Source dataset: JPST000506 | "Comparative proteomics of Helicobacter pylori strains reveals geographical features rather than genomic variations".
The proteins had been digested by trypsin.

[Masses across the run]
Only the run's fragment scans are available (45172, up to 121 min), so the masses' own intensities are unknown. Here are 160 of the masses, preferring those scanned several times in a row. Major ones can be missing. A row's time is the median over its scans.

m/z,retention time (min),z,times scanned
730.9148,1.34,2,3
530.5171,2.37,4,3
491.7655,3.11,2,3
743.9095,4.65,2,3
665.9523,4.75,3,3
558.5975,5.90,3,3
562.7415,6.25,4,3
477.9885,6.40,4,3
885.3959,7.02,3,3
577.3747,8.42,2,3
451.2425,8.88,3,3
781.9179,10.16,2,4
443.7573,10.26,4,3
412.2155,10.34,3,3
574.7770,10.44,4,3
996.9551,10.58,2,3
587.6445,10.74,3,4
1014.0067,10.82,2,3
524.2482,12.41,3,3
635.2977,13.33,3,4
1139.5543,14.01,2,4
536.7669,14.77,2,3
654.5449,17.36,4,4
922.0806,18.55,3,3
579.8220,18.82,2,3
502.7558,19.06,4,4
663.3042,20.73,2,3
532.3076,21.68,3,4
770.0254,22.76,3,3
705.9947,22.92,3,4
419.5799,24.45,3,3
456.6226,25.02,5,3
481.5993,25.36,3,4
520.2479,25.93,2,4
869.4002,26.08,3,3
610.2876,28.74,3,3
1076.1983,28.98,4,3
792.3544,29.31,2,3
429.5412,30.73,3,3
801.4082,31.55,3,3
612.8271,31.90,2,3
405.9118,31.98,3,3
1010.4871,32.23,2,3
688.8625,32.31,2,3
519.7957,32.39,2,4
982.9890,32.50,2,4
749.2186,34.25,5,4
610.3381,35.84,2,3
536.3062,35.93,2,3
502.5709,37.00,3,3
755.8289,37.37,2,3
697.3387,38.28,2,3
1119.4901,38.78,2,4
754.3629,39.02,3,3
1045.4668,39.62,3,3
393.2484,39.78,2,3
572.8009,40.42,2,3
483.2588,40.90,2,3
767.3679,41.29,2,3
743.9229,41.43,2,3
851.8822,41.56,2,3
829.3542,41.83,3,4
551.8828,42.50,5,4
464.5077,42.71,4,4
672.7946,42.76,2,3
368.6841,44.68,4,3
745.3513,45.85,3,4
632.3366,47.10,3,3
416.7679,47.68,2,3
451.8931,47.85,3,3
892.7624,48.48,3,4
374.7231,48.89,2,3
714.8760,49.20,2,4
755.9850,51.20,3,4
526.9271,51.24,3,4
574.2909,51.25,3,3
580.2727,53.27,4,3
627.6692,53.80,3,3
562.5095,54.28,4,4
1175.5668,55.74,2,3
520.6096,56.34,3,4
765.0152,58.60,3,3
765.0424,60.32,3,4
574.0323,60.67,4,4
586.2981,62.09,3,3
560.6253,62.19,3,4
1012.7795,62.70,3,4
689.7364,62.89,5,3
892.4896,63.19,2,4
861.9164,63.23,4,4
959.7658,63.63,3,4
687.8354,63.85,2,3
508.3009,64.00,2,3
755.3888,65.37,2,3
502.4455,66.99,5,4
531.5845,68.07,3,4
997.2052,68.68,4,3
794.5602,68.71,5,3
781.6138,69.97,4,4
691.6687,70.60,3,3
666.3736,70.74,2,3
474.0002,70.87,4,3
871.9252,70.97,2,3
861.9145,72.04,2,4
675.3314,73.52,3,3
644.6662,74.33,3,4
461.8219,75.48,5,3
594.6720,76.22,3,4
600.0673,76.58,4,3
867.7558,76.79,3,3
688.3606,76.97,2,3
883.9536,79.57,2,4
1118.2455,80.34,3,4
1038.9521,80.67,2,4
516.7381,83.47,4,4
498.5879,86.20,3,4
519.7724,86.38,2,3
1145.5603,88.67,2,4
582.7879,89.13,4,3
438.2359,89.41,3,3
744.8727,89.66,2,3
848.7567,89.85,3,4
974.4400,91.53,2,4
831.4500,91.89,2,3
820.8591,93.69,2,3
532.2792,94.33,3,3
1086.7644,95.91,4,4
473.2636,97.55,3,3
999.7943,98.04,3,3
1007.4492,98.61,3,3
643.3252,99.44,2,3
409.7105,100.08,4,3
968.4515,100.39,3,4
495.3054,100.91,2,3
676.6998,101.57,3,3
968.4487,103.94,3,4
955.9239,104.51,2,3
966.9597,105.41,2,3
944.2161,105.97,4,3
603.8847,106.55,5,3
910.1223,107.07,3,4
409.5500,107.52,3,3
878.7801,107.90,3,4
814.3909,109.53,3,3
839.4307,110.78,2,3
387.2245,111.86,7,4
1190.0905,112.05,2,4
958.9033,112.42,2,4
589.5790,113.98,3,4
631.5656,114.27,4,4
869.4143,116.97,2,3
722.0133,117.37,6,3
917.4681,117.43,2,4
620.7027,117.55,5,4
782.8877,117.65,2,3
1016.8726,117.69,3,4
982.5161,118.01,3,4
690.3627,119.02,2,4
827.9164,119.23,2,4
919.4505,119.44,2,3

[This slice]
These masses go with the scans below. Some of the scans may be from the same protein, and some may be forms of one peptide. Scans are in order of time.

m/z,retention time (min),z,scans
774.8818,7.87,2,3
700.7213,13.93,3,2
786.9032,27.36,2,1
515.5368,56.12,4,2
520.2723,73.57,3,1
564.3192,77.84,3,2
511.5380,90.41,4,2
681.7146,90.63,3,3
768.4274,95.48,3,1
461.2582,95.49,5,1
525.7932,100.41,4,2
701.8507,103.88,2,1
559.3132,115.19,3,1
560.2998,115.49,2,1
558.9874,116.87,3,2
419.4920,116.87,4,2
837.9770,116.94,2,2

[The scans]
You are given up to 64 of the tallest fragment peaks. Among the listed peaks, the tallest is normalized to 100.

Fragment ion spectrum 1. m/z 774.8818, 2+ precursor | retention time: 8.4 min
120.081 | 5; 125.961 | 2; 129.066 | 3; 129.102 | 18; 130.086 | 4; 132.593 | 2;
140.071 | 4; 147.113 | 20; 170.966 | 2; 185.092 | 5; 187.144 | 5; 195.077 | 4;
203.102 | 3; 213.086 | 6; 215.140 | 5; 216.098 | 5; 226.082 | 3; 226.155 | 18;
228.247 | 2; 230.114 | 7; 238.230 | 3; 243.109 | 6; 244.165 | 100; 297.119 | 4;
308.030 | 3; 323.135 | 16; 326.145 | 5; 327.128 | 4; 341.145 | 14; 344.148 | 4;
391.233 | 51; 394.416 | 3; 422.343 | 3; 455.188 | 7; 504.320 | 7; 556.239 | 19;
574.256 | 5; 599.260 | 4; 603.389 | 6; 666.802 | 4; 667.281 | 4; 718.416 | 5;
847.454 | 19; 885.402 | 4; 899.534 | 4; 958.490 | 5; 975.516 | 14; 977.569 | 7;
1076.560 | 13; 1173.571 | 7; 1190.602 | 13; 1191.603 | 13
Proposed peptide: ETQNTQEDVIFPK (prob. 0.99)
From: Uncharacterized protein (C2842_04430, A0AAC8SB07)
Explained peaks:
120.081 | 5 <Imm-F>; 125.961 | 2 <?>; 129.066 | 3 <?>; 129.102 | 18 <y1-18>; 130.086 | 4 <y1-17>; 132.593 | 2 <?>;
140.071 | 4 <?>; 147.113 | 20 <y1>; 170.966 | 2 <?>; 185.092 | 5 <?>; 187.144 | 5 <?>; 195.077 | 4 <?>;
203.102 | 3 <a2>; 213.086 | 6 <b2-18>; 215.140 | 5 <?>; 216.098 | 5 <int. NT>; 226.082 | 3 <?>; 226.155 | 18 <y2-18>;
228.247 | 2 <?>; 230.114 | 7 <int. TQ>; 238.230 | 3 <?>; 243.109 | 6 <int. QN>; 244.165 | 100 <y2>; 297.119 | 4 <?>;
308.030 | 3 <?>; 323.135 | 16 <?>; 326.145 | 5 <?>; 327.128 | 4 <?>; 341.145 | 14 <b3-18>; 344.148 | 4 <int. EDV>;
391.233 | 51 <y3>; 394.416 | 3 <?>; 422.343 | 3 <?>; 455.188 | 7 <b4-18>; 504.320 | 7 <y4>; 556.239 | 19 <b5-18>;
574.256 | 5 <?>; 599.260 | 4 <?>; 603.389 | 6 <y5>; 666.802 | 4 <?>; 667.281 | 4 <?>; 718.416 | 5 <y6>;
847.454 | 19 <y7>; 885.402 | 4 <?>; 899.534 | 4 <?>; 958.490 | 5 <y8-17>; 975.516 | 14 <y8>; 977.569 | 7 <?>;
1076.560 | 13 <y9>; 1173.571 | 7 <y10-17>; 1190.602 | 13 <y10>; 1191.603 | 13 <y10 13C>

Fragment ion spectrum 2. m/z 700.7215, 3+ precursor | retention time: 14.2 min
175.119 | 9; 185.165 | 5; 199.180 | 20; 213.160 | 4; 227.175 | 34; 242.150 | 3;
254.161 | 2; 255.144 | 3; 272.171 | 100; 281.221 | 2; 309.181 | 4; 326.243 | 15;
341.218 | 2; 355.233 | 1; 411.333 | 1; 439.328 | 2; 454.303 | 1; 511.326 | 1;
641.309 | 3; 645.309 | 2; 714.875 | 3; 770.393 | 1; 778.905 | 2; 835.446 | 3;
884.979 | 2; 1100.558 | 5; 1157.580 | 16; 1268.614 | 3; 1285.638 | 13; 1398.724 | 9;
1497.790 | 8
Proposed peptide: unknown

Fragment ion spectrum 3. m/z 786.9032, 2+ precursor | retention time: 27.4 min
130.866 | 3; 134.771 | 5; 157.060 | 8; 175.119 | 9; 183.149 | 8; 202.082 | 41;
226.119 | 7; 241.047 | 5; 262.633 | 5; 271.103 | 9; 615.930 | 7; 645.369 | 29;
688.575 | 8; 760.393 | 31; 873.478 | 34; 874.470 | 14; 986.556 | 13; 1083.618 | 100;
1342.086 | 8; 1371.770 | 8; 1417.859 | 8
Proposed peptide: SNSSNPILDQTLQR (prob. 0.99)
From: PAP2 family protein (RGC63_02780, A0AAW9KPB6)
Explained peaks:
130.866 | 3 <?>; 134.771 | 5 <?>; 157.060 | 8 <?>; 175.119 | 9 <y1>; 183.149 | 8 <?>; 202.082 | 41 <b2>;
226.119 | 7 <?>; 241.047 | 5 <?>; 262.633 | 5 <?>; 271.103 | 9 <b3-18>; 615.930 | 7 <?>; 645.369 | 29 <y5>;
688.575 | 8 <?>; 760.393 | 31 <y6>; 873.478 | 34 <y7>; 874.470 | 14 <?>; 986.556 | 13 <y8>; 1083.618 | 100 <y9>;
1342.086 | 8 <?>; 1371.770 | 8 <?>; 1417.859 | 8 <?>

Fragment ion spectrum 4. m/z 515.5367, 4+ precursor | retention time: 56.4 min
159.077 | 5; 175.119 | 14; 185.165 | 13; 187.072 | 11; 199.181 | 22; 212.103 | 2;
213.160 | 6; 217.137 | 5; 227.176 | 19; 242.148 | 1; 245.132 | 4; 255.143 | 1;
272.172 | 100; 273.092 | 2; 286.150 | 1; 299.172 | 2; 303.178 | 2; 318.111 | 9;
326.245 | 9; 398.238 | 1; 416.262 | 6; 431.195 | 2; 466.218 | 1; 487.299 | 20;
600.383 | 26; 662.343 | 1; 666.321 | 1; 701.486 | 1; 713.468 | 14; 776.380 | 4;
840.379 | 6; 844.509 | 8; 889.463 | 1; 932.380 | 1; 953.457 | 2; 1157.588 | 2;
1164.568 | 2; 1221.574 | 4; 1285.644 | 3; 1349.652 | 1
Proposed peptide: ILVIQGPNLNM[Oxidation]LGHRDPR (prob. 0.60)
From: 3-dehydroquinate dehydratase (aroQ, Q48255), if the peptide is right
Explained peaks:
159.077 | 5 <?>; 175.119 | 14 <y1>; 185.165 | 13 <int. LV-28>; 187.072 | 11 <?>; 199.181 | 22 <a2>; 212.103 | 2 <int. PN>;
213.160 | 6 <int. LV>; 217.137 | 5 <?>; 227.176 | 19 <b2>; 242.148 | 1 <int. IQ>; 245.132 | 4 <?>; 255.143 | 1 <y2-17>;
272.172 | 100 <y2>; 273.092 | 2 <?>; 286.150 | 1 <?>; 299.172 | 2 <int. IQG>; 303.178 | 2 <?>; 318.111 | 9 <?>;
326.245 | 9 <b3>; 398.238 | 1 <int. VIQG>; 416.262 | 6 <?>; 431.195 | 2 <?>; 466.218 | 1 <int. GHRD>; 487.299 | 20 <?>;
600.383 | 26 <?>; 662.343 | 1 <y5-18>; 666.321 | 1 <?>; 701.486 | 1 <?>; 713.468 | 14 <?>; 776.380 | 4 <?>;
840.379 | 6 <?>; 844.509 | 8 <?>; 889.463 | 1 <?>; 932.380 | 1 <?>; 953.457 | 2 <?>; 1157.588 | 2 <?>;
1164.568 | 2 <?>; 1221.574 | 4 <?>; 1285.644 | 3 <?>; 1349.652 | 1 <?>

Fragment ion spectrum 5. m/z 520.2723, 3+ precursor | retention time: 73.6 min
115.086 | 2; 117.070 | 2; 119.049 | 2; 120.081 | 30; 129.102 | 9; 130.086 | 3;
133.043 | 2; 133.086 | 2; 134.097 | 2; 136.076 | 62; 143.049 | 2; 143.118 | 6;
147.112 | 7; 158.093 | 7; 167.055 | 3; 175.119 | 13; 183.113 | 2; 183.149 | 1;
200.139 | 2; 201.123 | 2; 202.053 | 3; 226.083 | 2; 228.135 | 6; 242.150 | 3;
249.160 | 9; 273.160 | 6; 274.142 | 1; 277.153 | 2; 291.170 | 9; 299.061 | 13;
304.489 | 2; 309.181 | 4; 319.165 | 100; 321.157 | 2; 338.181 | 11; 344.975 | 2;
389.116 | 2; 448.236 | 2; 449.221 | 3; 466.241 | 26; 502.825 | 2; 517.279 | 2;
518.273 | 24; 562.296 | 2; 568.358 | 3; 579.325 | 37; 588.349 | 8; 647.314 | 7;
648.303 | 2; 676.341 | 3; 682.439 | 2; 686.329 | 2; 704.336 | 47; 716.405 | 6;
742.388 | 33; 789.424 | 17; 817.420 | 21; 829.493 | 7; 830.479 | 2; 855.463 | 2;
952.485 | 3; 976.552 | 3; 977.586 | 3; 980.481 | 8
Proposed peptide: RVFDEGIYLQYR (prob. 0.50); or RVFDEGLYLQYR (prob. 0.50)
The I/L forms fit the peaks equally well.
From: Uncharacterized protein (C2842_04430, A0AAC8SB07)
Explained peaks, assuming the first:
115.086 | 2 <?>; 117.070 | 2 <?>; 119.049 | 2 <?>; 120.081 | 30 <b2-17(2+)>; 129.102 | 9 <?>; 130.086 | 3 <?>;
133.043 | 2 <?>; 133.086 | 2 <?>; 134.097 | 2 <?>; 136.076 | 62 <Imm-Y>; 143.049 | 2 <?>; 143.118 | 6 <?>;
147.112 | 7 <?>; 158.093 | 7 <y1-17>; 167.055 | 3 <?>; 175.119 | 13 <y1>; 183.113 | 2 <?>; 183.149 | 1 <?>;
200.139 | 2 <?>; 201.123 | 2 <?>; 202.053 | 3 <?>; 226.083 | 2 <?>; 228.135 | 6 <?>; 242.150 | 3 <int. LQ>;
249.160 | 9 <int. IY-28>; 273.160 | 6 <?>; 274.142 | 1 <?>; 277.153 | 2 <int. IY>; 291.170 | 9 <?>; 299.061 | 13 <?>;
304.489 | 2 <?>; 309.181 | 4 <?>; 319.165 | 100 <?>; 321.157 | 2 <y2-17>; 338.181 | 11 <y2>; 344.975 | 2 <?>;
389.116 | 2 <?>; 448.236 | 2 <y7-17(2+)>; 449.221 | 3 <?>; 466.241 | 26 <y3>; 502.825 | 2 <?>; 517.279 | 2 <?>;
518.273 | 24 <b4>; 562.296 | 2 <y4-17>; 568.358 | 3 <?>; 579.325 | 37 <y4>; 588.349 | 8 <?>; 647.314 | 7 <b5>;
648.303 | 2 <?>; 676.341 | 3 <a6>; 682.439 | 2 <?>; 686.329 | 2 <b6-18>; 704.336 | 47 <b6>; 716.405 | 6 <?>;
742.388 | 33 <y5>; 789.424 | 17 <a7>; 817.420 | 21 <b7>; 829.493 | 7 <?>; 830.479 | 2 <?>; 855.463 | 2 <?>;
952.485 | 3 <a8>; 976.552 | 3 <?>; 977.586 | 3 <?>; 980.481 | 8 <b8>

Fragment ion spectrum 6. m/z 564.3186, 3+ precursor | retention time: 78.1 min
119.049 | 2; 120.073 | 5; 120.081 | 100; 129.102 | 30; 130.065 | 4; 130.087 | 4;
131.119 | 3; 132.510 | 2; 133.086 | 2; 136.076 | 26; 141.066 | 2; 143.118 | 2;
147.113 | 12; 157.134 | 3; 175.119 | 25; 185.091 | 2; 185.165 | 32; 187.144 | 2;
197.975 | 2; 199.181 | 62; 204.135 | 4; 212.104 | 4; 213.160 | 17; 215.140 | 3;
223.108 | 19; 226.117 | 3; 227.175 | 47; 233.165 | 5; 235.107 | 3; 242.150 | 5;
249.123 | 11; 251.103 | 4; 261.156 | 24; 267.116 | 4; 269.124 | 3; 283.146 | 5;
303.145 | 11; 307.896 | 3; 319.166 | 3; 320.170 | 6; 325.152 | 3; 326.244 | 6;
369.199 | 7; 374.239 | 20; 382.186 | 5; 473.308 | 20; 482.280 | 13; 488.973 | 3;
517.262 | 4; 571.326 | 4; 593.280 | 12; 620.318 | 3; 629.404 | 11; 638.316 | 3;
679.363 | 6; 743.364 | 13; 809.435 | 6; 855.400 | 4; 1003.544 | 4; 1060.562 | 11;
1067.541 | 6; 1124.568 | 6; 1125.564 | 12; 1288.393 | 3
Proposed peptide: ILVIQGPNLNM[Oxidation]LGHR (prob. 0.99)
From: 3-dehydroquinate dehydratase (aroQ, Q48255)
Explained peaks:
119.049 | 2 <?>; 120.073 | 5 <?>; 120.081 | 100 <?>; 129.102 | 30 <?>; 130.065 | 4 <?>; 130.087 | 4 <?>;
131.119 | 3 <?>; 132.510 | 2 <?>; 133.086 | 2 <?>; 136.076 | 26 <?>; 141.066 | 2 <?>; 143.118 | 2 <?>;
147.113 | 12 <?>; 157.134 | 3 <?>; 175.119 | 25 <y1>; 185.091 | 2 <?>; 185.165 | 32 <?>; 187.144 | 2 <?>;
197.975 | 2 <?>; 199.181 | 62 <a2>; 204.135 | 4 <?>; 212.104 | 4 <?>; 213.160 | 17 <?>; 215.140 | 3 <?>;
223.108 | 19 <?>; 226.117 | 3 <?>; 227.175 | 47 <b2>; 233.165 | 5 <?>; 235.107 | 3 <?>; 242.150 | 5 <?>;
249.123 | 11 <?>; 251.103 | 4 <?>; 261.156 | 24 <?>; 267.116 | 4 <?>; 269.124 | 3 <int. GPN>; 283.146 | 5 <?>;
303.145 | 11 <?>; 307.896 | 3 <?>; 319.166 | 3 <?>; 320.170 | 6 <?>; 325.152 | 3 <?>; 326.244 | 6 <b3>;
369.199 | 7 <y3>; 374.239 | 20 <?>; 382.186 | 5 <?>; 473.308 | 20 <?>; 482.280 | 13 <y4>; 488.973 | 3 <?>;
517.262 | 4 <?>; 571.326 | 4 <?>; 593.280 | 12 <?>; 620.318 | 3 <?>; 629.404 | 11 <?>; 638.316 | 3 <?>;
679.363 | 6 <y6-64>; 743.364 | 13 <y6>; 809.435 | 6 <?>; 855.400 | 4 <?>; 1003.544 | 4 <y9-64>; 1060.562 | 11 <y10-64>;
1067.541 | 6 <y9>; 1124.568 | 6 <y10>; 1125.564 | 12 <?>; 1288.393 | 3 <?>

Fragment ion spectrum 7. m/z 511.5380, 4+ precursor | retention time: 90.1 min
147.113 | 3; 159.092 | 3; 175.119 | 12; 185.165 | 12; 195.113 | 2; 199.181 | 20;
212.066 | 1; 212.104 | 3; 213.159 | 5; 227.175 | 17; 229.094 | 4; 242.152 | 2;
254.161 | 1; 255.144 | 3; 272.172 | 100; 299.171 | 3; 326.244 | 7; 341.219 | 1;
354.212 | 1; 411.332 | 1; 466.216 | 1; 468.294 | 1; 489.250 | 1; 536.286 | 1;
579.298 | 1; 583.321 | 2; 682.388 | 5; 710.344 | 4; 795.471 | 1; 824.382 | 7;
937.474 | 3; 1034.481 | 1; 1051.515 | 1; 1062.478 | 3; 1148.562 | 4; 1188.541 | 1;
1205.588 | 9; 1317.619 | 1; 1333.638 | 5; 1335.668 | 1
Relative to scan 6, the neutral mass is about 352.19 Da heavier. The peaks in common include that scan's b2, b3 and y1.
Proposed peptide: ILVIQGPNLNMLGHRDPR (prob. 0.60)
From: 3-dehydroquinate dehydratase (aroQ, Q48255), if the peptide is right
Explained peaks:
147.113 | 3 <?>; 159.092 | 3 <?>; 175.119 | 12 <y1>; 185.165 | 12 <int. LV-28>; 195.113 | 2 <?>; 199.181 | 20 <a2>;
212.066 | 1 <?>; 212.104 | 3 <int. PN>; 213.159 | 5 <int. LV>; 227.175 | 17 <b2>; 229.094 | 4 <?>; 242.152 | 2 <int. IQ>;
254.161 | 1 <y2-18>; 255.144 | 3 <y2-17>; 272.172 | 100 <y2>; 299.171 | 3 <int. IQG>; 326.244 | 7 <b3>; 341.219 | 1 <int. VIQ>;
354.212 | 1 <?>; 411.332 | 1 <?>; 466.216 | 1 <int. GHRD>; 468.294 | 1 <?>; 489.250 | 1 <?>; 536.286 | 1 <?>;
579.298 | 1 <?>; 583.321 | 2 <?>; 682.388 | 5 <?>; 710.344 | 4 <?>; 795.471 | 1 <?>; 824.382 | 7 <?>;
937.474 | 3 <?>; 1034.481 | 1 <?>; 1051.515 | 1 <?>; 1062.478 | 3 <?>; 1148.562 | 4 <?>; 1188.541 | 1 <?>;
1205.588 | 9 <?>; 1317.619 | 1 <?>; 1333.638 | 5 <?>; 1335.668 | 1 <?>

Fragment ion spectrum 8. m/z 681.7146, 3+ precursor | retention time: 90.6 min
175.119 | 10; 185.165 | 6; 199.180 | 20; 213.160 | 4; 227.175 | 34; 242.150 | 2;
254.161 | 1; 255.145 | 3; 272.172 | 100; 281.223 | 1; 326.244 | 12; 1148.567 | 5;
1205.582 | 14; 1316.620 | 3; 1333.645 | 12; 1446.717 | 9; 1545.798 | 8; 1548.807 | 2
Relative to scan 6, the neutral mass is about 352.19 Da heavier. Recurring here: scan 6's b2, b3 and y1.
Proposed peptide: ILVIQGPNLNMLGHRDPR (prob. 0.60)
From: 3-dehydroquinate dehydratase (aroQ, Q48255), if the peptide is right
Explained peaks:
175.119 | 10 <y1>; 185.165 | 6 <int. LV-28>; 199.180 | 20 <a2>; 213.160 | 4 <int. LV>; 227.175 | 34 <b2>; 242.150 | 2 <int. IQ>;
254.161 | 1 <y2-18>; 255.145 | 3 <y2-17>; 272.172 | 100 <y2>; 281.223 | 1 <?>; 326.244 | 12 <b3>; 1148.567 | 5 <?>;
1205.582 | 14 <?>; 1316.620 | 3 <?>; 1333.645 | 12 <?>; 1446.717 | 9 <?>; 1545.798 | 8 <?>; 1548.807 | 2 <?>

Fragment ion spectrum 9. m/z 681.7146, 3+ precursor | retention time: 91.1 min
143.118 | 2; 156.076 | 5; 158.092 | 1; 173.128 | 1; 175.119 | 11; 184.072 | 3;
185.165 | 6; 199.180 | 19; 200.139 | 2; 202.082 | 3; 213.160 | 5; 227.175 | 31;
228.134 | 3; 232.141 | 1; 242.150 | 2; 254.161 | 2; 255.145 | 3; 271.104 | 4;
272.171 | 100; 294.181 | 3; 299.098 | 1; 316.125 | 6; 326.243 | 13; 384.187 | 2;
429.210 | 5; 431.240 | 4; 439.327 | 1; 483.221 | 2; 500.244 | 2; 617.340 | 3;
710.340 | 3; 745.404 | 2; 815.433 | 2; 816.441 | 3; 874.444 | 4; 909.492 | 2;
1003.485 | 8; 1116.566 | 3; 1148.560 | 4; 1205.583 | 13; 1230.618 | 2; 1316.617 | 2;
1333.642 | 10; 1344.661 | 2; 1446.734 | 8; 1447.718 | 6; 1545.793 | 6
Against scan 6, this peptide measures about 352.19 Da heavier. Recurring here: scan 6's b2, b3 and y1.
Proposed peptide: ILVIQGPNLNMLGHRDPR (prob. 0.90)
From: 3-dehydroquinate dehydratase (aroQ, Q48255)
Explained peaks:
143.118 | 2 <?>; 156.076 | 5 <?>; 158.092 | 1 <y1-17>; 173.128 | 1 <?>; 175.119 | 11 <y1>; 184.072 | 3 <?>;
185.165 | 6 <int. LV-28>; 199.180 | 19 <a2>; 200.139 | 2 <int. NL-28>; 202.082 | 3 <?>; 213.160 | 5 <int. LV>; 227.175 | 31 <b2>;
228.134 | 3 <int. NL>; 232.141 | 1 <?>; 242.150 | 2 <int. IQ>; 254.161 | 2 <y2-18>; 255.145 | 3 <y2-17>; 271.104 | 4 <?>;
272.171 | 100 <y2>; 294.181 | 3 <?>; 299.098 | 1 <?>; 316.125 | 6 <?>; 326.243 | 13 <b3>; 384.187 | 2 <?>;
429.210 | 5 <?>; 431.240 | 4 <?>; 439.327 | 1 <b4>; 483.221 | 2 <?>; 500.244 | 2 <?>; 617.340 | 3 <?>;
710.340 | 3 <?>; 745.404 | 2 <?>; 815.433 | 2 <?>; 816.441 | 3 <?>; 874.444 | 4 <?>; 909.492 | 2 <?>;
1003.485 | 8 <?>; 1116.566 | 3 <?>; 1148.560 | 4 <?>; 1205.583 | 13 <?>; 1230.618 | 2 <?>; 1316.617 | 2 <?>;
1333.642 | 10 <?>; 1344.661 | 2 <?>; 1446.734 | 8 <?>; 1447.718 | 6 <?>; 1545.793 | 6 <?>

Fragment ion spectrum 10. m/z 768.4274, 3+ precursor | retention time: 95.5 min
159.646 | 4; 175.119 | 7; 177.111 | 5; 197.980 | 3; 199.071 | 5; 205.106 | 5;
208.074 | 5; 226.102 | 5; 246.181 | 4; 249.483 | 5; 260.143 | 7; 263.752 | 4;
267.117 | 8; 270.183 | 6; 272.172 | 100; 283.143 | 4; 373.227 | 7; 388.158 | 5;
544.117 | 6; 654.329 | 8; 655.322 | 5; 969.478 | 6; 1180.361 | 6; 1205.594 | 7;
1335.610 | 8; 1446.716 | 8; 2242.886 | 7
Proposed peptide: MKILVIQGPNLNMLGHRDPR selected as M+1 (prob. 0.60)
From: 3-dehydroquinate dehydratase (aroQ, Q48255), if the peptide is right
Explained peaks:
159.646 | 4 <?>; 175.119 | 7 <y1>; 177.111 | 5 <?>; 197.980 | 3 <?>; 199.071 | 5 <?>; 205.106 | 5 <?>;
208.074 | 5 <?>; 226.102 | 5 <?>; 246.181 | 4 <?>; 249.483 | 5 <?>; 260.143 | 7 <b2>; 263.752 | 4 <?>;
267.117 | 8 <?>; 270.183 | 6 <?>; 272.172 | 100 <y2>; 283.143 | 4 <int. QGP>; 373.227 | 7 <b3>; 388.158 | 5 <?>;
544.117 | 6 <?>; 654.329 | 8 <?>; 655.322 | 5 <?>; 969.478 | 6 <?>; 1180.361 | 6 <?>; 1205.594 | 7 <?>;
1335.610 | 8 <?>; 1446.716 | 8 <?>; 2242.886 | 7 <?>

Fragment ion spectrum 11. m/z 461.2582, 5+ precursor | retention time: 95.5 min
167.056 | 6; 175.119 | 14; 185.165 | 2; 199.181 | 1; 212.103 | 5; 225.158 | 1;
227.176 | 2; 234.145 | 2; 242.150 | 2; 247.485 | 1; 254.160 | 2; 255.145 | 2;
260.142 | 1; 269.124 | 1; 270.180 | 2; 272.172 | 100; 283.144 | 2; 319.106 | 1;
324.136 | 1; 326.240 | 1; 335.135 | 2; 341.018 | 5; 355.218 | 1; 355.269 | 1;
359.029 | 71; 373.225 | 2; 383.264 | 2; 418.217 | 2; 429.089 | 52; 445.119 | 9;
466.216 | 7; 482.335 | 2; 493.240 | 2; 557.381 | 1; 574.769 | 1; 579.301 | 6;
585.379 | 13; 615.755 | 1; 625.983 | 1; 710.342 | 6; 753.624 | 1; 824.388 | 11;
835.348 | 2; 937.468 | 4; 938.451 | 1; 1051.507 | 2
Against scan 9, this peptide measures about 259.13 Da heavier. Recurring here: that scan's y1 and y2. Moved by the same mass: scan 9's b3 to 585.379 (b5 here).
Proposed peptide: MKILVIQGPNLNMLGHRDPR (prob. 0.85)
From: 3-dehydroquinate dehydratase (aroQ, Q48255)
Explained peaks:
167.056 | 6 <?>; 175.119 | 14 <y1>; 185.165 | 2 <?>; 199.181 | 1 <?>; 212.103 | 5 <?>; 225.158 | 1 <?>;
227.176 | 2 <?>; 234.145 | 2 <?>; 242.150 | 2 <?>; 247.485 | 1 <?>; 254.160 | 2 <y2-18>; 255.145 | 2 <y2-17>;
260.142 | 1 <b2>; 269.124 | 1 <int. GPN>; 270.180 | 2 <?>; 272.172 | 100 <y2>; 283.144 | 2 <?>; 319.106 | 1 <?>;
324.136 | 1 <?>; 326.240 | 1 <?>; 335.135 | 2 <?>; 341.018 | 5 <?>; 355.218 | 1 <b3-18>; 355.269 | 1 <int. KIL>;
359.029 | 71 <?>; 373.225 | 2 <b3>; 383.264 | 2 <?>; 418.217 | 2 <?>; 429.089 | 52 <?>; 445.119 | 9 <?>;
466.216 | 7 <int. GHRD>; 482.335 | 2 <?>; 493.240 | 2 <?>; 557.381 | 1 <a5>; 574.769 | 1 <?>; 579.301 | 6 <?>;
585.379 | 13 <b5>; 615.755 | 1 <?>; 625.983 | 1 <?>; 710.342 | 6 <?>; 753.624 | 1 <?>; 824.388 | 11 <?>;
835.348 | 2 <?>; 937.468 | 4 <?>; 938.451 | 1 <?>; 1051.507 | 2 <?>

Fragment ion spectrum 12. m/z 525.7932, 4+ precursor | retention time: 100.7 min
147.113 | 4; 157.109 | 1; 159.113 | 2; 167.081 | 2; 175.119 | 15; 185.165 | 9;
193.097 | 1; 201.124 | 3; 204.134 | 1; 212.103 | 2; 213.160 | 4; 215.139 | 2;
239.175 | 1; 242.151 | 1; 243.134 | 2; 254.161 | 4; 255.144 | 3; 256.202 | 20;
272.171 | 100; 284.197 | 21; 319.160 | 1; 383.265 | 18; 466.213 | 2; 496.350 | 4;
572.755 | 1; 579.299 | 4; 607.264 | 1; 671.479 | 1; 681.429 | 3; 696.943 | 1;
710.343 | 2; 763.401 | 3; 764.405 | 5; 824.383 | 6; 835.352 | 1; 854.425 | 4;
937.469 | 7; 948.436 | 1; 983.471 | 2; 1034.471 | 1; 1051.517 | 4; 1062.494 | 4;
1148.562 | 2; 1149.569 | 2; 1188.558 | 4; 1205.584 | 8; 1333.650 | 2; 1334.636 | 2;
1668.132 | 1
Proposed peptide: [Carbamidomethyl]-ILVIQGPNLNMLGHRDPR (prob. 0.40)
From: 3-dehydroquinate dehydratase (aroQ, Q48255), if the peptide is right
Explained peaks:
147.113 | 4 <?>; 157.109 | 1 <y1-18>; 159.113 | 2 <?>; 167.081 | 2 <?>; 175.119 | 15 <y1>; 185.165 | 9 <int. LV-28>;
193.097 | 1 <?>; 201.124 | 3 <?>; 204.134 | 1 <?>; 212.103 | 2 <int. PN>; 213.160 | 4 <int. LV>; 215.139 | 2 <?>;
239.175 | 1 <?>; 242.151 | 1 <int. IQ>; 243.134 | 2 <?>; 254.161 | 4 <y2-18>; 255.144 | 3 <y2-17>; 256.202 | 20 <a2>;
272.171 | 100 <y2>; 284.197 | 21 <b2>; 319.160 | 1 <?>; 383.265 | 18 <b3>; 466.213 | 2 <int. GHRD>; 496.350 | 4 <b4>;
572.755 | 1 <?>; 579.299 | 4 <?>; 607.264 | 1 <?>; 671.479 | 1 <?>; 681.429 | 3 <b6>; 696.943 | 1 <?>;
710.343 | 2 <?>; 763.401 | 3 <?>; 764.405 | 5 <?>; 824.383 | 6 <?>; 835.352 | 1 <?>; 854.425 | 4 <?>;
937.469 | 7 <?>; 948.436 | 1 <?>; 983.471 | 2 <?>; 1034.471 | 1 <?>; 1051.517 | 4 <?>; 1062.494 | 4 <?>;
1148.562 | 2 <?>; 1149.569 | 2 <?>; 1188.558 | 4 <?>; 1205.584 | 8 <?>; 1333.650 | 2 <?>; 1334.636 | 2 <?>;
1668.132 | 1 <?>

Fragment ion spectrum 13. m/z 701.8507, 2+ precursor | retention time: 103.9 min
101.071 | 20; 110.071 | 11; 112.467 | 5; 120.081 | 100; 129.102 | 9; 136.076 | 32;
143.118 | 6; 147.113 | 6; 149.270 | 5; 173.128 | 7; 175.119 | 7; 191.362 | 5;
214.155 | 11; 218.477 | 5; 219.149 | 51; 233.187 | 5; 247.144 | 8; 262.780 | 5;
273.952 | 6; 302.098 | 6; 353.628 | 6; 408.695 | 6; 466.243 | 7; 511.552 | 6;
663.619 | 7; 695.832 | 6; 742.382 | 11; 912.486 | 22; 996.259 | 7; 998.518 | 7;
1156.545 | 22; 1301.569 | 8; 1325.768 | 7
Proposed peptide: VFDEGIYLQYR (prob. 0.45); or VFDEGLYLQYR (prob. 0.45)
The I/L forms fit the peaks equally well.
From: Uncharacterized protein (C2842_04430, A0AAC8SB07)
Explained peaks, assuming the first:
101.071 | 20 <Imm-Q>; 110.071 | 11 <?>; 112.467 | 5 <?>; 120.081 | 100 <Imm-F>; 129.102 | 9 <?>; 136.076 | 32 <Imm-Y>;
143.118 | 6 <?>; 147.113 | 6 <?>; 149.270 | 5 <?>; 173.128 | 7 <?>; 175.119 | 7 <y1>; 191.362 | 5 <?>;
214.155 | 11 <?>; 218.477 | 5 <?>; 219.149 | 51 <a2>; 233.187 | 5 <?>; 247.144 | 8 <b2>; 262.780 | 5 <?>;
273.952 | 6 <?>; 302.098 | 6 <int. DEG>; 353.628 | 6 <?>; 408.695 | 6 <?>; 466.243 | 7 <y3>; 511.552 | 6 <?>;
663.619 | 7 <?>; 695.832 | 6 <?>; 742.382 | 11 <y5>; 912.486 | 22 <y7>; 996.259 | 7 <?>; 998.518 | 7 <?>;
1156.545 | 22 <y9>; 1301.569 | 8 <?>; 1325.768 | 7 <?>

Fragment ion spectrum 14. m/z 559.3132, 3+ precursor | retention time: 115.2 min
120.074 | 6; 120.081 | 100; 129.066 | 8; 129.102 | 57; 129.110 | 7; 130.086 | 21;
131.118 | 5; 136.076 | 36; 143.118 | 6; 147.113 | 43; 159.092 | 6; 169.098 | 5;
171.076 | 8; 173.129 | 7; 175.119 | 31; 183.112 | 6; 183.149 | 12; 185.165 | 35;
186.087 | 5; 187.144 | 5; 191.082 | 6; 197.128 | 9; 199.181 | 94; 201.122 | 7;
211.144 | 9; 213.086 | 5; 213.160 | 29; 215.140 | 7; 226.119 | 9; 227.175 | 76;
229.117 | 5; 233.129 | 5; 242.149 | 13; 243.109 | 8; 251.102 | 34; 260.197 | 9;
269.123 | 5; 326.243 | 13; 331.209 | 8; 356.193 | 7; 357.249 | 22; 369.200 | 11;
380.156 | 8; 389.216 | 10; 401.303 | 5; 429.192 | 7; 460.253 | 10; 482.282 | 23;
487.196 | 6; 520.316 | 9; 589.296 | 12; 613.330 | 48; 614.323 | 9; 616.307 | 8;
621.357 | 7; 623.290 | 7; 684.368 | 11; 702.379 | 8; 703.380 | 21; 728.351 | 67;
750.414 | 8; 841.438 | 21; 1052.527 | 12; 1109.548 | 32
Compared with scan 6, the neutral mass is about 15.02 Da lighter. Shared peaks include that scan's b2, b3, y1, y3 and y4. Moved by the same mass: that scan's y6 to 728.351, y9 to 1052.527, y10 to 1109.548.
Proposed peptide: ILVIQGPNLN[Deamidated]MLGHR (prob. 0.99)
From: 3-dehydroquinate dehydratase (aroQ, Q48255)
Explained peaks:
120.074 | 6 <?>; 120.081 | 100 <?>; 129.066 | 8 <?>; 129.102 | 57 <?>; 129.110 | 7 <?>; 130.086 | 21 <?>;
131.118 | 5 <?>; 136.076 | 36 <?>; 143.118 | 6 <?>; 147.113 | 43 <?>; 159.092 | 6 <?>; 169.098 | 5 <?>;
171.076 | 8 <?>; 173.129 | 7 <?>; 175.119 | 31 <y1>; 183.112 | 6 <?>; 183.149 | 12 <?>; 185.165 | 35 <?>;
186.087 | 5 <?>; 187.144 | 5 <?>; 191.082 | 6 <?>; 197.128 | 9 <?>; 199.181 | 94 <a2>; 201.122 | 7 <?>;
211.144 | 9 <?>; 213.086 | 5 <?>; 213.160 | 29 <?>; 215.140 | 7 <?>; 226.119 | 9 <?>; 227.175 | 76 <b2>;
229.117 | 5 <?>; 233.129 | 5 <y4-17(2+)>; 242.149 | 13 <?>; 243.109 | 8 <?>; 251.102 | 34 <?>; 260.197 | 9 <?>;
269.123 | 5 <int. GPN>; 326.243 | 13 <b3>; 331.209 | 8 <?>; 356.193 | 7 <?>; 357.249 | 22 <?>; 369.200 | 11 <y3>;
380.156 | 8 <?>; 389.216 | 10 <?>; 401.303 | 5 <?>; 429.192 | 7 <?>; 460.253 | 10 <?>; 482.282 | 23 <y4>;
487.196 | 6 <?>; 520.316 | 9 <?>; 589.296 | 12 <?>; 613.330 | 48 <y5>; 614.323 | 9 <?>; 616.307 | 8 <?>;
621.357 | 7 <?>; 623.290 | 7 <?>; 684.368 | 11 <?>; 702.379 | 8 <?>; 703.380 | 21 <?>; 728.351 | 67 <y6>;
750.414 | 8 <?>; 841.438 | 21 <y7>; 1052.527 | 12 <y9>; 1109.548 | 32 <y10>

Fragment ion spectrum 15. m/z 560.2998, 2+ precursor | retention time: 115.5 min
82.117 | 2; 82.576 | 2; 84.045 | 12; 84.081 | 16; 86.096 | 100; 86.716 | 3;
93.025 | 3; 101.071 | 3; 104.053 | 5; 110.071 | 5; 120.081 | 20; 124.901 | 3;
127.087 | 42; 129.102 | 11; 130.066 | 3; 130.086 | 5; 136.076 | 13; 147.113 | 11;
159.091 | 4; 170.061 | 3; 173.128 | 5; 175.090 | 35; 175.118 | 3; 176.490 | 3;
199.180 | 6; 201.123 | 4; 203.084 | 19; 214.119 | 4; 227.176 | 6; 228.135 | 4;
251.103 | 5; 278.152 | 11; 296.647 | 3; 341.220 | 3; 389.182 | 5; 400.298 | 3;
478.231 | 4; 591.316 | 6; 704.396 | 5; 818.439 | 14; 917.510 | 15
Proposed peptide: AMVNILAEMK (prob. 0.99)
From: 3-dehydroquinate dehydratase (aroQ, Q48255)
Explained peaks:
82.117 | 2 <?>; 82.576 | 2 <?>; 84.045 | 12 <Imm-E-18>; 84.081 | 16 <Imm-K-17>; 86.096 | 100 <Imm-L/I>; 86.716 | 3 <?>;
93.025 | 3 <?>; 101.071 | 3 <?>; 104.053 | 5 <Imm-M>; 110.071 | 5 <?>; 120.081 | 20 <?>; 124.901 | 3 <?>;
127.087 | 42 <?>; 129.102 | 11 <y1-18>; 130.066 | 3 <?>; 130.086 | 5 <y1-17>; 136.076 | 13 <?>; 147.113 | 11 <y1>;
159.091 | 4 <?>; 170.061 | 3 <?>; 173.128 | 5 <?>; 175.090 | 35 <a2>; 175.118 | 3 <?>; 176.490 | 3 <?>;
199.180 | 6 <int. IL-28>; 201.123 | 4 <?>; 203.084 | 19 <b2>; 214.119 | 4 <int. VN>; 227.176 | 6 <int. IL>; 228.135 | 4 <int. NI>;
251.103 | 5 <?>; 278.152 | 11 <y2>; 296.647 | 3 <?>; 341.220 | 3 <int. NIL>; 389.182 | 5 <y3-18>; 400.298 | 3 <?>;
478.231 | 4 <y4>; 591.316 | 6 <y5>; 704.396 | 5 <y6>; 818.439 | 14 <y7>; 917.510 | 15 <y8>

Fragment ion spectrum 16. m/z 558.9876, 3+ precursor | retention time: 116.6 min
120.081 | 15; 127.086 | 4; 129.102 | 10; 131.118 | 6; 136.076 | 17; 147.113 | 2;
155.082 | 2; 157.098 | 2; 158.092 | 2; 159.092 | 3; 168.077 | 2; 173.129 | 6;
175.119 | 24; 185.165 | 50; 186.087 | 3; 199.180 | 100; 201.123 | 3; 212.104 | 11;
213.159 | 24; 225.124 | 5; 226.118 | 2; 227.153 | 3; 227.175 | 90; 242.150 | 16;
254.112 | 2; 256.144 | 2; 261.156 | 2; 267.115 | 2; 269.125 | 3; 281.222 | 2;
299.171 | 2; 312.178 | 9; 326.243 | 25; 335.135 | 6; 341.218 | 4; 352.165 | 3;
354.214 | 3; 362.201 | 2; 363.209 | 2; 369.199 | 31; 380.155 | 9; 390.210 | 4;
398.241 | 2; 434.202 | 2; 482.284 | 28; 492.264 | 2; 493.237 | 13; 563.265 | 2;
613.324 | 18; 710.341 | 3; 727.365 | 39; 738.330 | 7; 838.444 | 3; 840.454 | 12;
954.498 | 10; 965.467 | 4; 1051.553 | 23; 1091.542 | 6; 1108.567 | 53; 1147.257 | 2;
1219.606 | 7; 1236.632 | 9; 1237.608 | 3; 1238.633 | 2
Relative to scan 14, this peptide measures about 0.98 Da lighter. Recurring here: scan 14's b2, b3, y1, y3, y4 and y5. Moved by the same mass: that scan's y6 to 727.365, y7 to 840.454, y9 to 1051.553, y10 to 1108.567.
Proposed peptide: ILVIQGPNLNMLGHR (prob. 0.99)
From: 3-dehydroquinate dehydratase (aroQ, Q48255)
Explained peaks:
120.081 | 15 <?>; 127.086 | 4 <int. GP-28>; 129.102 | 10 <?>; 131.118 | 6 <?>; 136.076 | 17 <?>; 147.113 | 2 <?>;
155.082 | 2 <int. GP>; 157.098 | 2 <?>; 158.092 | 2 <y1-17>; 159.092 | 3 <?>; 168.077 | 2 <?>; 173.129 | 6 <?>;
175.119 | 24 <y1>; 185.165 | 50 <int. LV-28>; 186.087 | 3 <int. QG>; 199.180 | 100 <a2>; 201.123 | 3 <?>; 212.104 | 11 <int. PN>;
213.159 | 24 <int. LV>; 225.124 | 5 <?>; 226.118 | 2 <?>; 227.153 | 3 <?>; 227.175 | 90 <b2>; 242.150 | 16 <int. IQ>;
254.112 | 2 <?>; 256.144 | 2 <?>; 261.156 | 2 <?>; 267.115 | 2 <?>; 269.125 | 3 <int. GPN>; 281.222 | 2 <?>;
299.171 | 2 <int. IQG>; 312.178 | 9 <y2>; 326.243 | 25 <b3>; 335.135 | 6 <?>; 341.218 | 4 <int. VIQ>; 352.165 | 3 <?>;
354.214 | 3 <?>; 362.201 | 2 <?>; 363.209 | 2 <?>; 369.199 | 31 <y3>; 380.155 | 9 <?>; 390.210 | 4 <?>;
398.241 | 2 <int. VIQG>; 434.202 | 2 <?>; 482.284 | 28 <y4>; 492.264 | 2 <?>; 493.237 | 13 <?>; 563.265 | 2 <?>;
613.324 | 18 <y5>; 710.341 | 3 <y6-17>; 727.365 | 39 <y6>; 738.330 | 7 <?>; 838.444 | 3 <?>; 840.454 | 12 <y7>;
954.498 | 10 <y8>; 965.467 | 4 <?>; 1051.553 | 23 <y9>; 1091.542 | 6 <y10-17>; 1108.567 | 53 <y10>; 1147.257 | 2 <?>;
1219.606 | 7 <y11-17>; 1236.632 | 9 <y11>; 1237.608 | 3 <?>; 1238.633 | 2 <?>

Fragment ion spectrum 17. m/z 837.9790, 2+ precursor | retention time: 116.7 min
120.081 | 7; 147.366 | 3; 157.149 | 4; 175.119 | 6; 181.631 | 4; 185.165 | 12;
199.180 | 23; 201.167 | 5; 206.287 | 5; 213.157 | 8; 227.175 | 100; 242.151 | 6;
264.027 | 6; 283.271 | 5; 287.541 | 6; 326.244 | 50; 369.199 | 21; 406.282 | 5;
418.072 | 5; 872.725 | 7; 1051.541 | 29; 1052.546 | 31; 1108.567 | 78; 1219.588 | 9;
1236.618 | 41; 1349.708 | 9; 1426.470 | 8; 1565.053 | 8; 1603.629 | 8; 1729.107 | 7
The same neutral mass as scan 16, at another charge and at about the same time. Recurring here: scan 16's b2, b3, y1, y3, y9, y10 and y11.
Proposed peptide: ILVIQGPNLNMLGHR (prob. 0.99)
From: 3-dehydroquinate dehydratase (aroQ, Q48255)
Explained peaks:
120.081 | 7 <?>; 147.366 | 3 <?>; 157.149 | 4 <?>; 175.119 | 6 <y1>; 181.631 | 4 <?>; 185.165 | 12 <?>;
199.180 | 23 <a2>; 201.167 | 5 <?>; 206.287 | 5 <?>; 213.157 | 8 <?>; 227.175 | 100 <b2>; 242.151 | 6 <int. IQ>;
264.027 | 6 <?>; 283.271 | 5 <?>; 287.541 | 6 <?>; 326.244 | 50 <b3>; 369.199 | 21 <y3>; 406.282 | 5 <?>;
418.072 | 5 <?>; 872.725 | 7 <?>; 1051.541 | 29 <y9>; 1052.546 | 31 <y9 13C>; 1108.567 | 78 <y10>; 1219.588 | 9 <y11-17>;
1236.618 | 41 <y11>; 1349.708 | 9 <y12>; 1426.470 | 8 <?>; 1565.053 | 8 <?>; 1603.629 | 8 <?>; 1729.107 | 7 <?>

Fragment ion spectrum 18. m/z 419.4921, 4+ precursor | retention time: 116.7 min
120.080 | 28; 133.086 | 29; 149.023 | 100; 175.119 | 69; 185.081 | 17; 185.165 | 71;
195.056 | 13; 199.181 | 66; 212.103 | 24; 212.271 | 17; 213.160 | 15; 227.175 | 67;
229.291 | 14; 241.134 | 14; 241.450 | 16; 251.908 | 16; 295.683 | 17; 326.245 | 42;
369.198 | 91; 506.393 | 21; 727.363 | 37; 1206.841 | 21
Same neutral mass as scan 16, in a different charge state and at about the same time. The peaks in common include that scan's b2, b3, y1, y3 and y6.
Proposed peptide: ILVIQGPNLNMLGHR (prob. 0.90)
From: 3-dehydroquinate dehydratase (aroQ, Q48255)
Explained peaks:
120.080 | 28 <?>; 133.086 | 29 <?>; 149.023 | 100 <?>; 175.119 | 69 <y1>; 185.081 | 17 <?>; 185.165 | 71 <int. LV-28>;
195.056 | 13 <?>; 199.181 | 66 <a2>; 212.103 | 24 <int. PN>; 212.271 | 17 <?>; 213.160 | 15 <int. LV>; 227.175 | 67 <b2>;
229.291 | 14 <?>; 241.134 | 14 <?>; 241.450 | 16 <?>; 251.908 | 16 <?>; 295.683 | 17 <?>; 326.245 | 42 <b3>;
369.198 | 91 <y3>; 506.393 | 21 <?>; 727.363 | 37 <y6>; 1206.841 | 21 <?>

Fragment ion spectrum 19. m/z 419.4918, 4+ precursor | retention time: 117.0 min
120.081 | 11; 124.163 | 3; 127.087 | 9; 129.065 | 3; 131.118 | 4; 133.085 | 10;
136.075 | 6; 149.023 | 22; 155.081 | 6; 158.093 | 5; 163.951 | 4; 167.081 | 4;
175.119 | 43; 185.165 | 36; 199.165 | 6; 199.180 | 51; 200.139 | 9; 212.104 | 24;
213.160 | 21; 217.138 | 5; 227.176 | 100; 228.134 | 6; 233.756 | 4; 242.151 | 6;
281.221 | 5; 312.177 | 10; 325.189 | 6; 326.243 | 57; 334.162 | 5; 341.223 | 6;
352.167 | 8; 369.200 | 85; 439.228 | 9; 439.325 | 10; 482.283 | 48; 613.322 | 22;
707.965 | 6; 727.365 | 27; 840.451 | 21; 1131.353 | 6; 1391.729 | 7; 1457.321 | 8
The same precursor as scan 18 and at about the same time. Shared peaks include scan 18's b2, b3, y1, y3 and y6.
Proposed peptide: ILVIQGPNLNMLGHR (prob. 0.99)
From: 3-dehydroquinate dehydratase (aroQ, Q48255)
Explained peaks:
120.081 | 11 <?>; 124.163 | 3 <?>; 127.087 | 9 <int. GP-28>; 129.065 | 3 <?>; 131.118 | 4 <?>; 133.085 | 10 <?>;
136.075 | 6 <?>; 149.023 | 22 <?>; 155.081 | 6 <int. GP>; 158.093 | 5 <y1-17>; 163.951 | 4 <?>; 167.081 | 4 <?>;
175.119 | 43 <y1>; 185.165 | 36 <int. LV-28>; 199.165 | 6 <?>; 199.180 | 51 <a2>; 200.139 | 9 <int. NL-28>; 212.104 | 24 <int. PN>;
213.160 | 21 <int. LV>; 217.138 | 5 <?>; 227.176 | 100 <b2>; 228.134 | 6 <int. NL>; 233.756 | 4 <?>; 242.151 | 6 <int. IQ>;
281.221 | 5 <?>; 312.177 | 10 <y2>; 325.189 | 6 <int. PNL>; 326.243 | 57 <b3>; 334.162 | 5 <?>; 341.223 | 6 <?>;
352.167 | 8 <?>; 369.200 | 85 <y3>; 439.228 | 9 <int. PNLN>; 439.325 | 10 <b4>; 482.283 | 48 <y4>; 613.322 | 22 <y5>;
707.965 | 6 <?>; 727.365 | 27 <y6>; 840.451 | 21 <y7>; 1131.353 | 6 <?>; 1391.729 | 7 <?>; 1457.321 | 8 <?>

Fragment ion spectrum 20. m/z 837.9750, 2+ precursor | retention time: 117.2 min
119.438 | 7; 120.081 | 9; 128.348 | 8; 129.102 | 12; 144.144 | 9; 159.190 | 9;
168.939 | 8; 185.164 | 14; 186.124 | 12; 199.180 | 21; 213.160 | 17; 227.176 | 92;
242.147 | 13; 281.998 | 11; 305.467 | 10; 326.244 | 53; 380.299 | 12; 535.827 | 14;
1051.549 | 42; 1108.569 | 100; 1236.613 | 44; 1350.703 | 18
The same neutral mass as scan 16, at another charge. The peaks in common include that scan's b2, b3, y9 and y10.
Proposed peptide: ILVIQGPNLNMLGHR (prob. 0.90)
From: 3-dehydroquinate dehydratase (aroQ, Q48255)
Explained peaks:
119.438 | 7 <?>; 120.081 | 9 <?>; 128.348 | 8 <?>; 129.102 | 12 <?>; 144.144 | 9 <?>; 159.190 | 9 <?>;
168.939 | 8 <?>; 185.164 | 14 <int. LV-28>; 186.124 | 12 <?>; 199.180 | 21 <a2>; 213.160 | 17 <int. LV>; 227.176 | 92 <b2>;
242.147 | 13 <?>; 281.998 | 11 <?>; 305.467 | 10 <?>; 326.244 | 53 <b3>; 380.299 | 12 <?>; 535.827 | 14 <?>;
1051.549 | 42 <y9>; 1108.569 | 100 <y10>; 1236.613 | 44 <?>; 1350.703 | 18 <?>

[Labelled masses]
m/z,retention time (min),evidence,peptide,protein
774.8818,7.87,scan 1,ETQNTQEDVIFPK,Uncharacterized protein (A0AAC8SB07)
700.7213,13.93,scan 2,unassigned,-
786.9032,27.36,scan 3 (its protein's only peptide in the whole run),SNSSNPILDQTLQR,PAP2 family protein (A0AAW9KPB6) (rests on one peptide)
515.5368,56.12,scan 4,ILVIQGPNLNM[Oxidation]LGHRDPR (uncertain),"aroQ, if the peptide is right"
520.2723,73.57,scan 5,RVFDEGIYLQYR (I or L uncertain),Uncharacterized protein (A0AAC8SB07)
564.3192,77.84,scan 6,ILVIQGPNLNM[Oxidation]LGHR,aroQ
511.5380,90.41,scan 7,ILVIQGPNLNMLGHRDPR (uncertain),"aroQ, if the peptide is right"
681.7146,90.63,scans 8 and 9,ILVIQGPNLNMLGHRDPR,aroQ
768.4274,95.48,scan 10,MKILVIQGPNLNMLGHRDPR selected as M+1 (uncertain),"aroQ, if the peptide is right"
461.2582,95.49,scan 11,MKILVIQGPNLNMLGHRDPR,aroQ
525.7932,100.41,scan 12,[Carbamidomethyl]-ILVIQGPNLNMLGHRDPR (only a guess),"aroQ, if the peptide is right"
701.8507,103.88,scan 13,VFDEGIYLQYR (I or L uncertain),Uncharacterized protein (A0AAC8SB07)
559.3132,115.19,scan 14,ILVIQGPNLN[Deamidated]MLGHR,aroQ
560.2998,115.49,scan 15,AMVNILAEMK,aroQ
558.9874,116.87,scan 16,ILVIQGPNLNMLGHR,aroQ
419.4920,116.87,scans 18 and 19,ILVIQGPNLNMLGHR,aroQ
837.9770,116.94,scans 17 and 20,ILVIQGPNLNMLGHR,aroQ

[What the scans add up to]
- Scans 1, 5 and 13: 3 peptides of Uncharacterized protein (C2842_04430, A0AAC8SB07). These scans cover residues 62-74 and 96-107 of its 153 residues.
- Scans 6, 9, 11, 14, 15, 16, 17, 18, 19 and 20: 4 peptides of 3-dehydroquinate dehydratase (aroQ, Q48255). These scans cover residues 1-20 and 140-149 of its 167 residues. Scans 4, 7, 8, 10 and 12 may belong here too.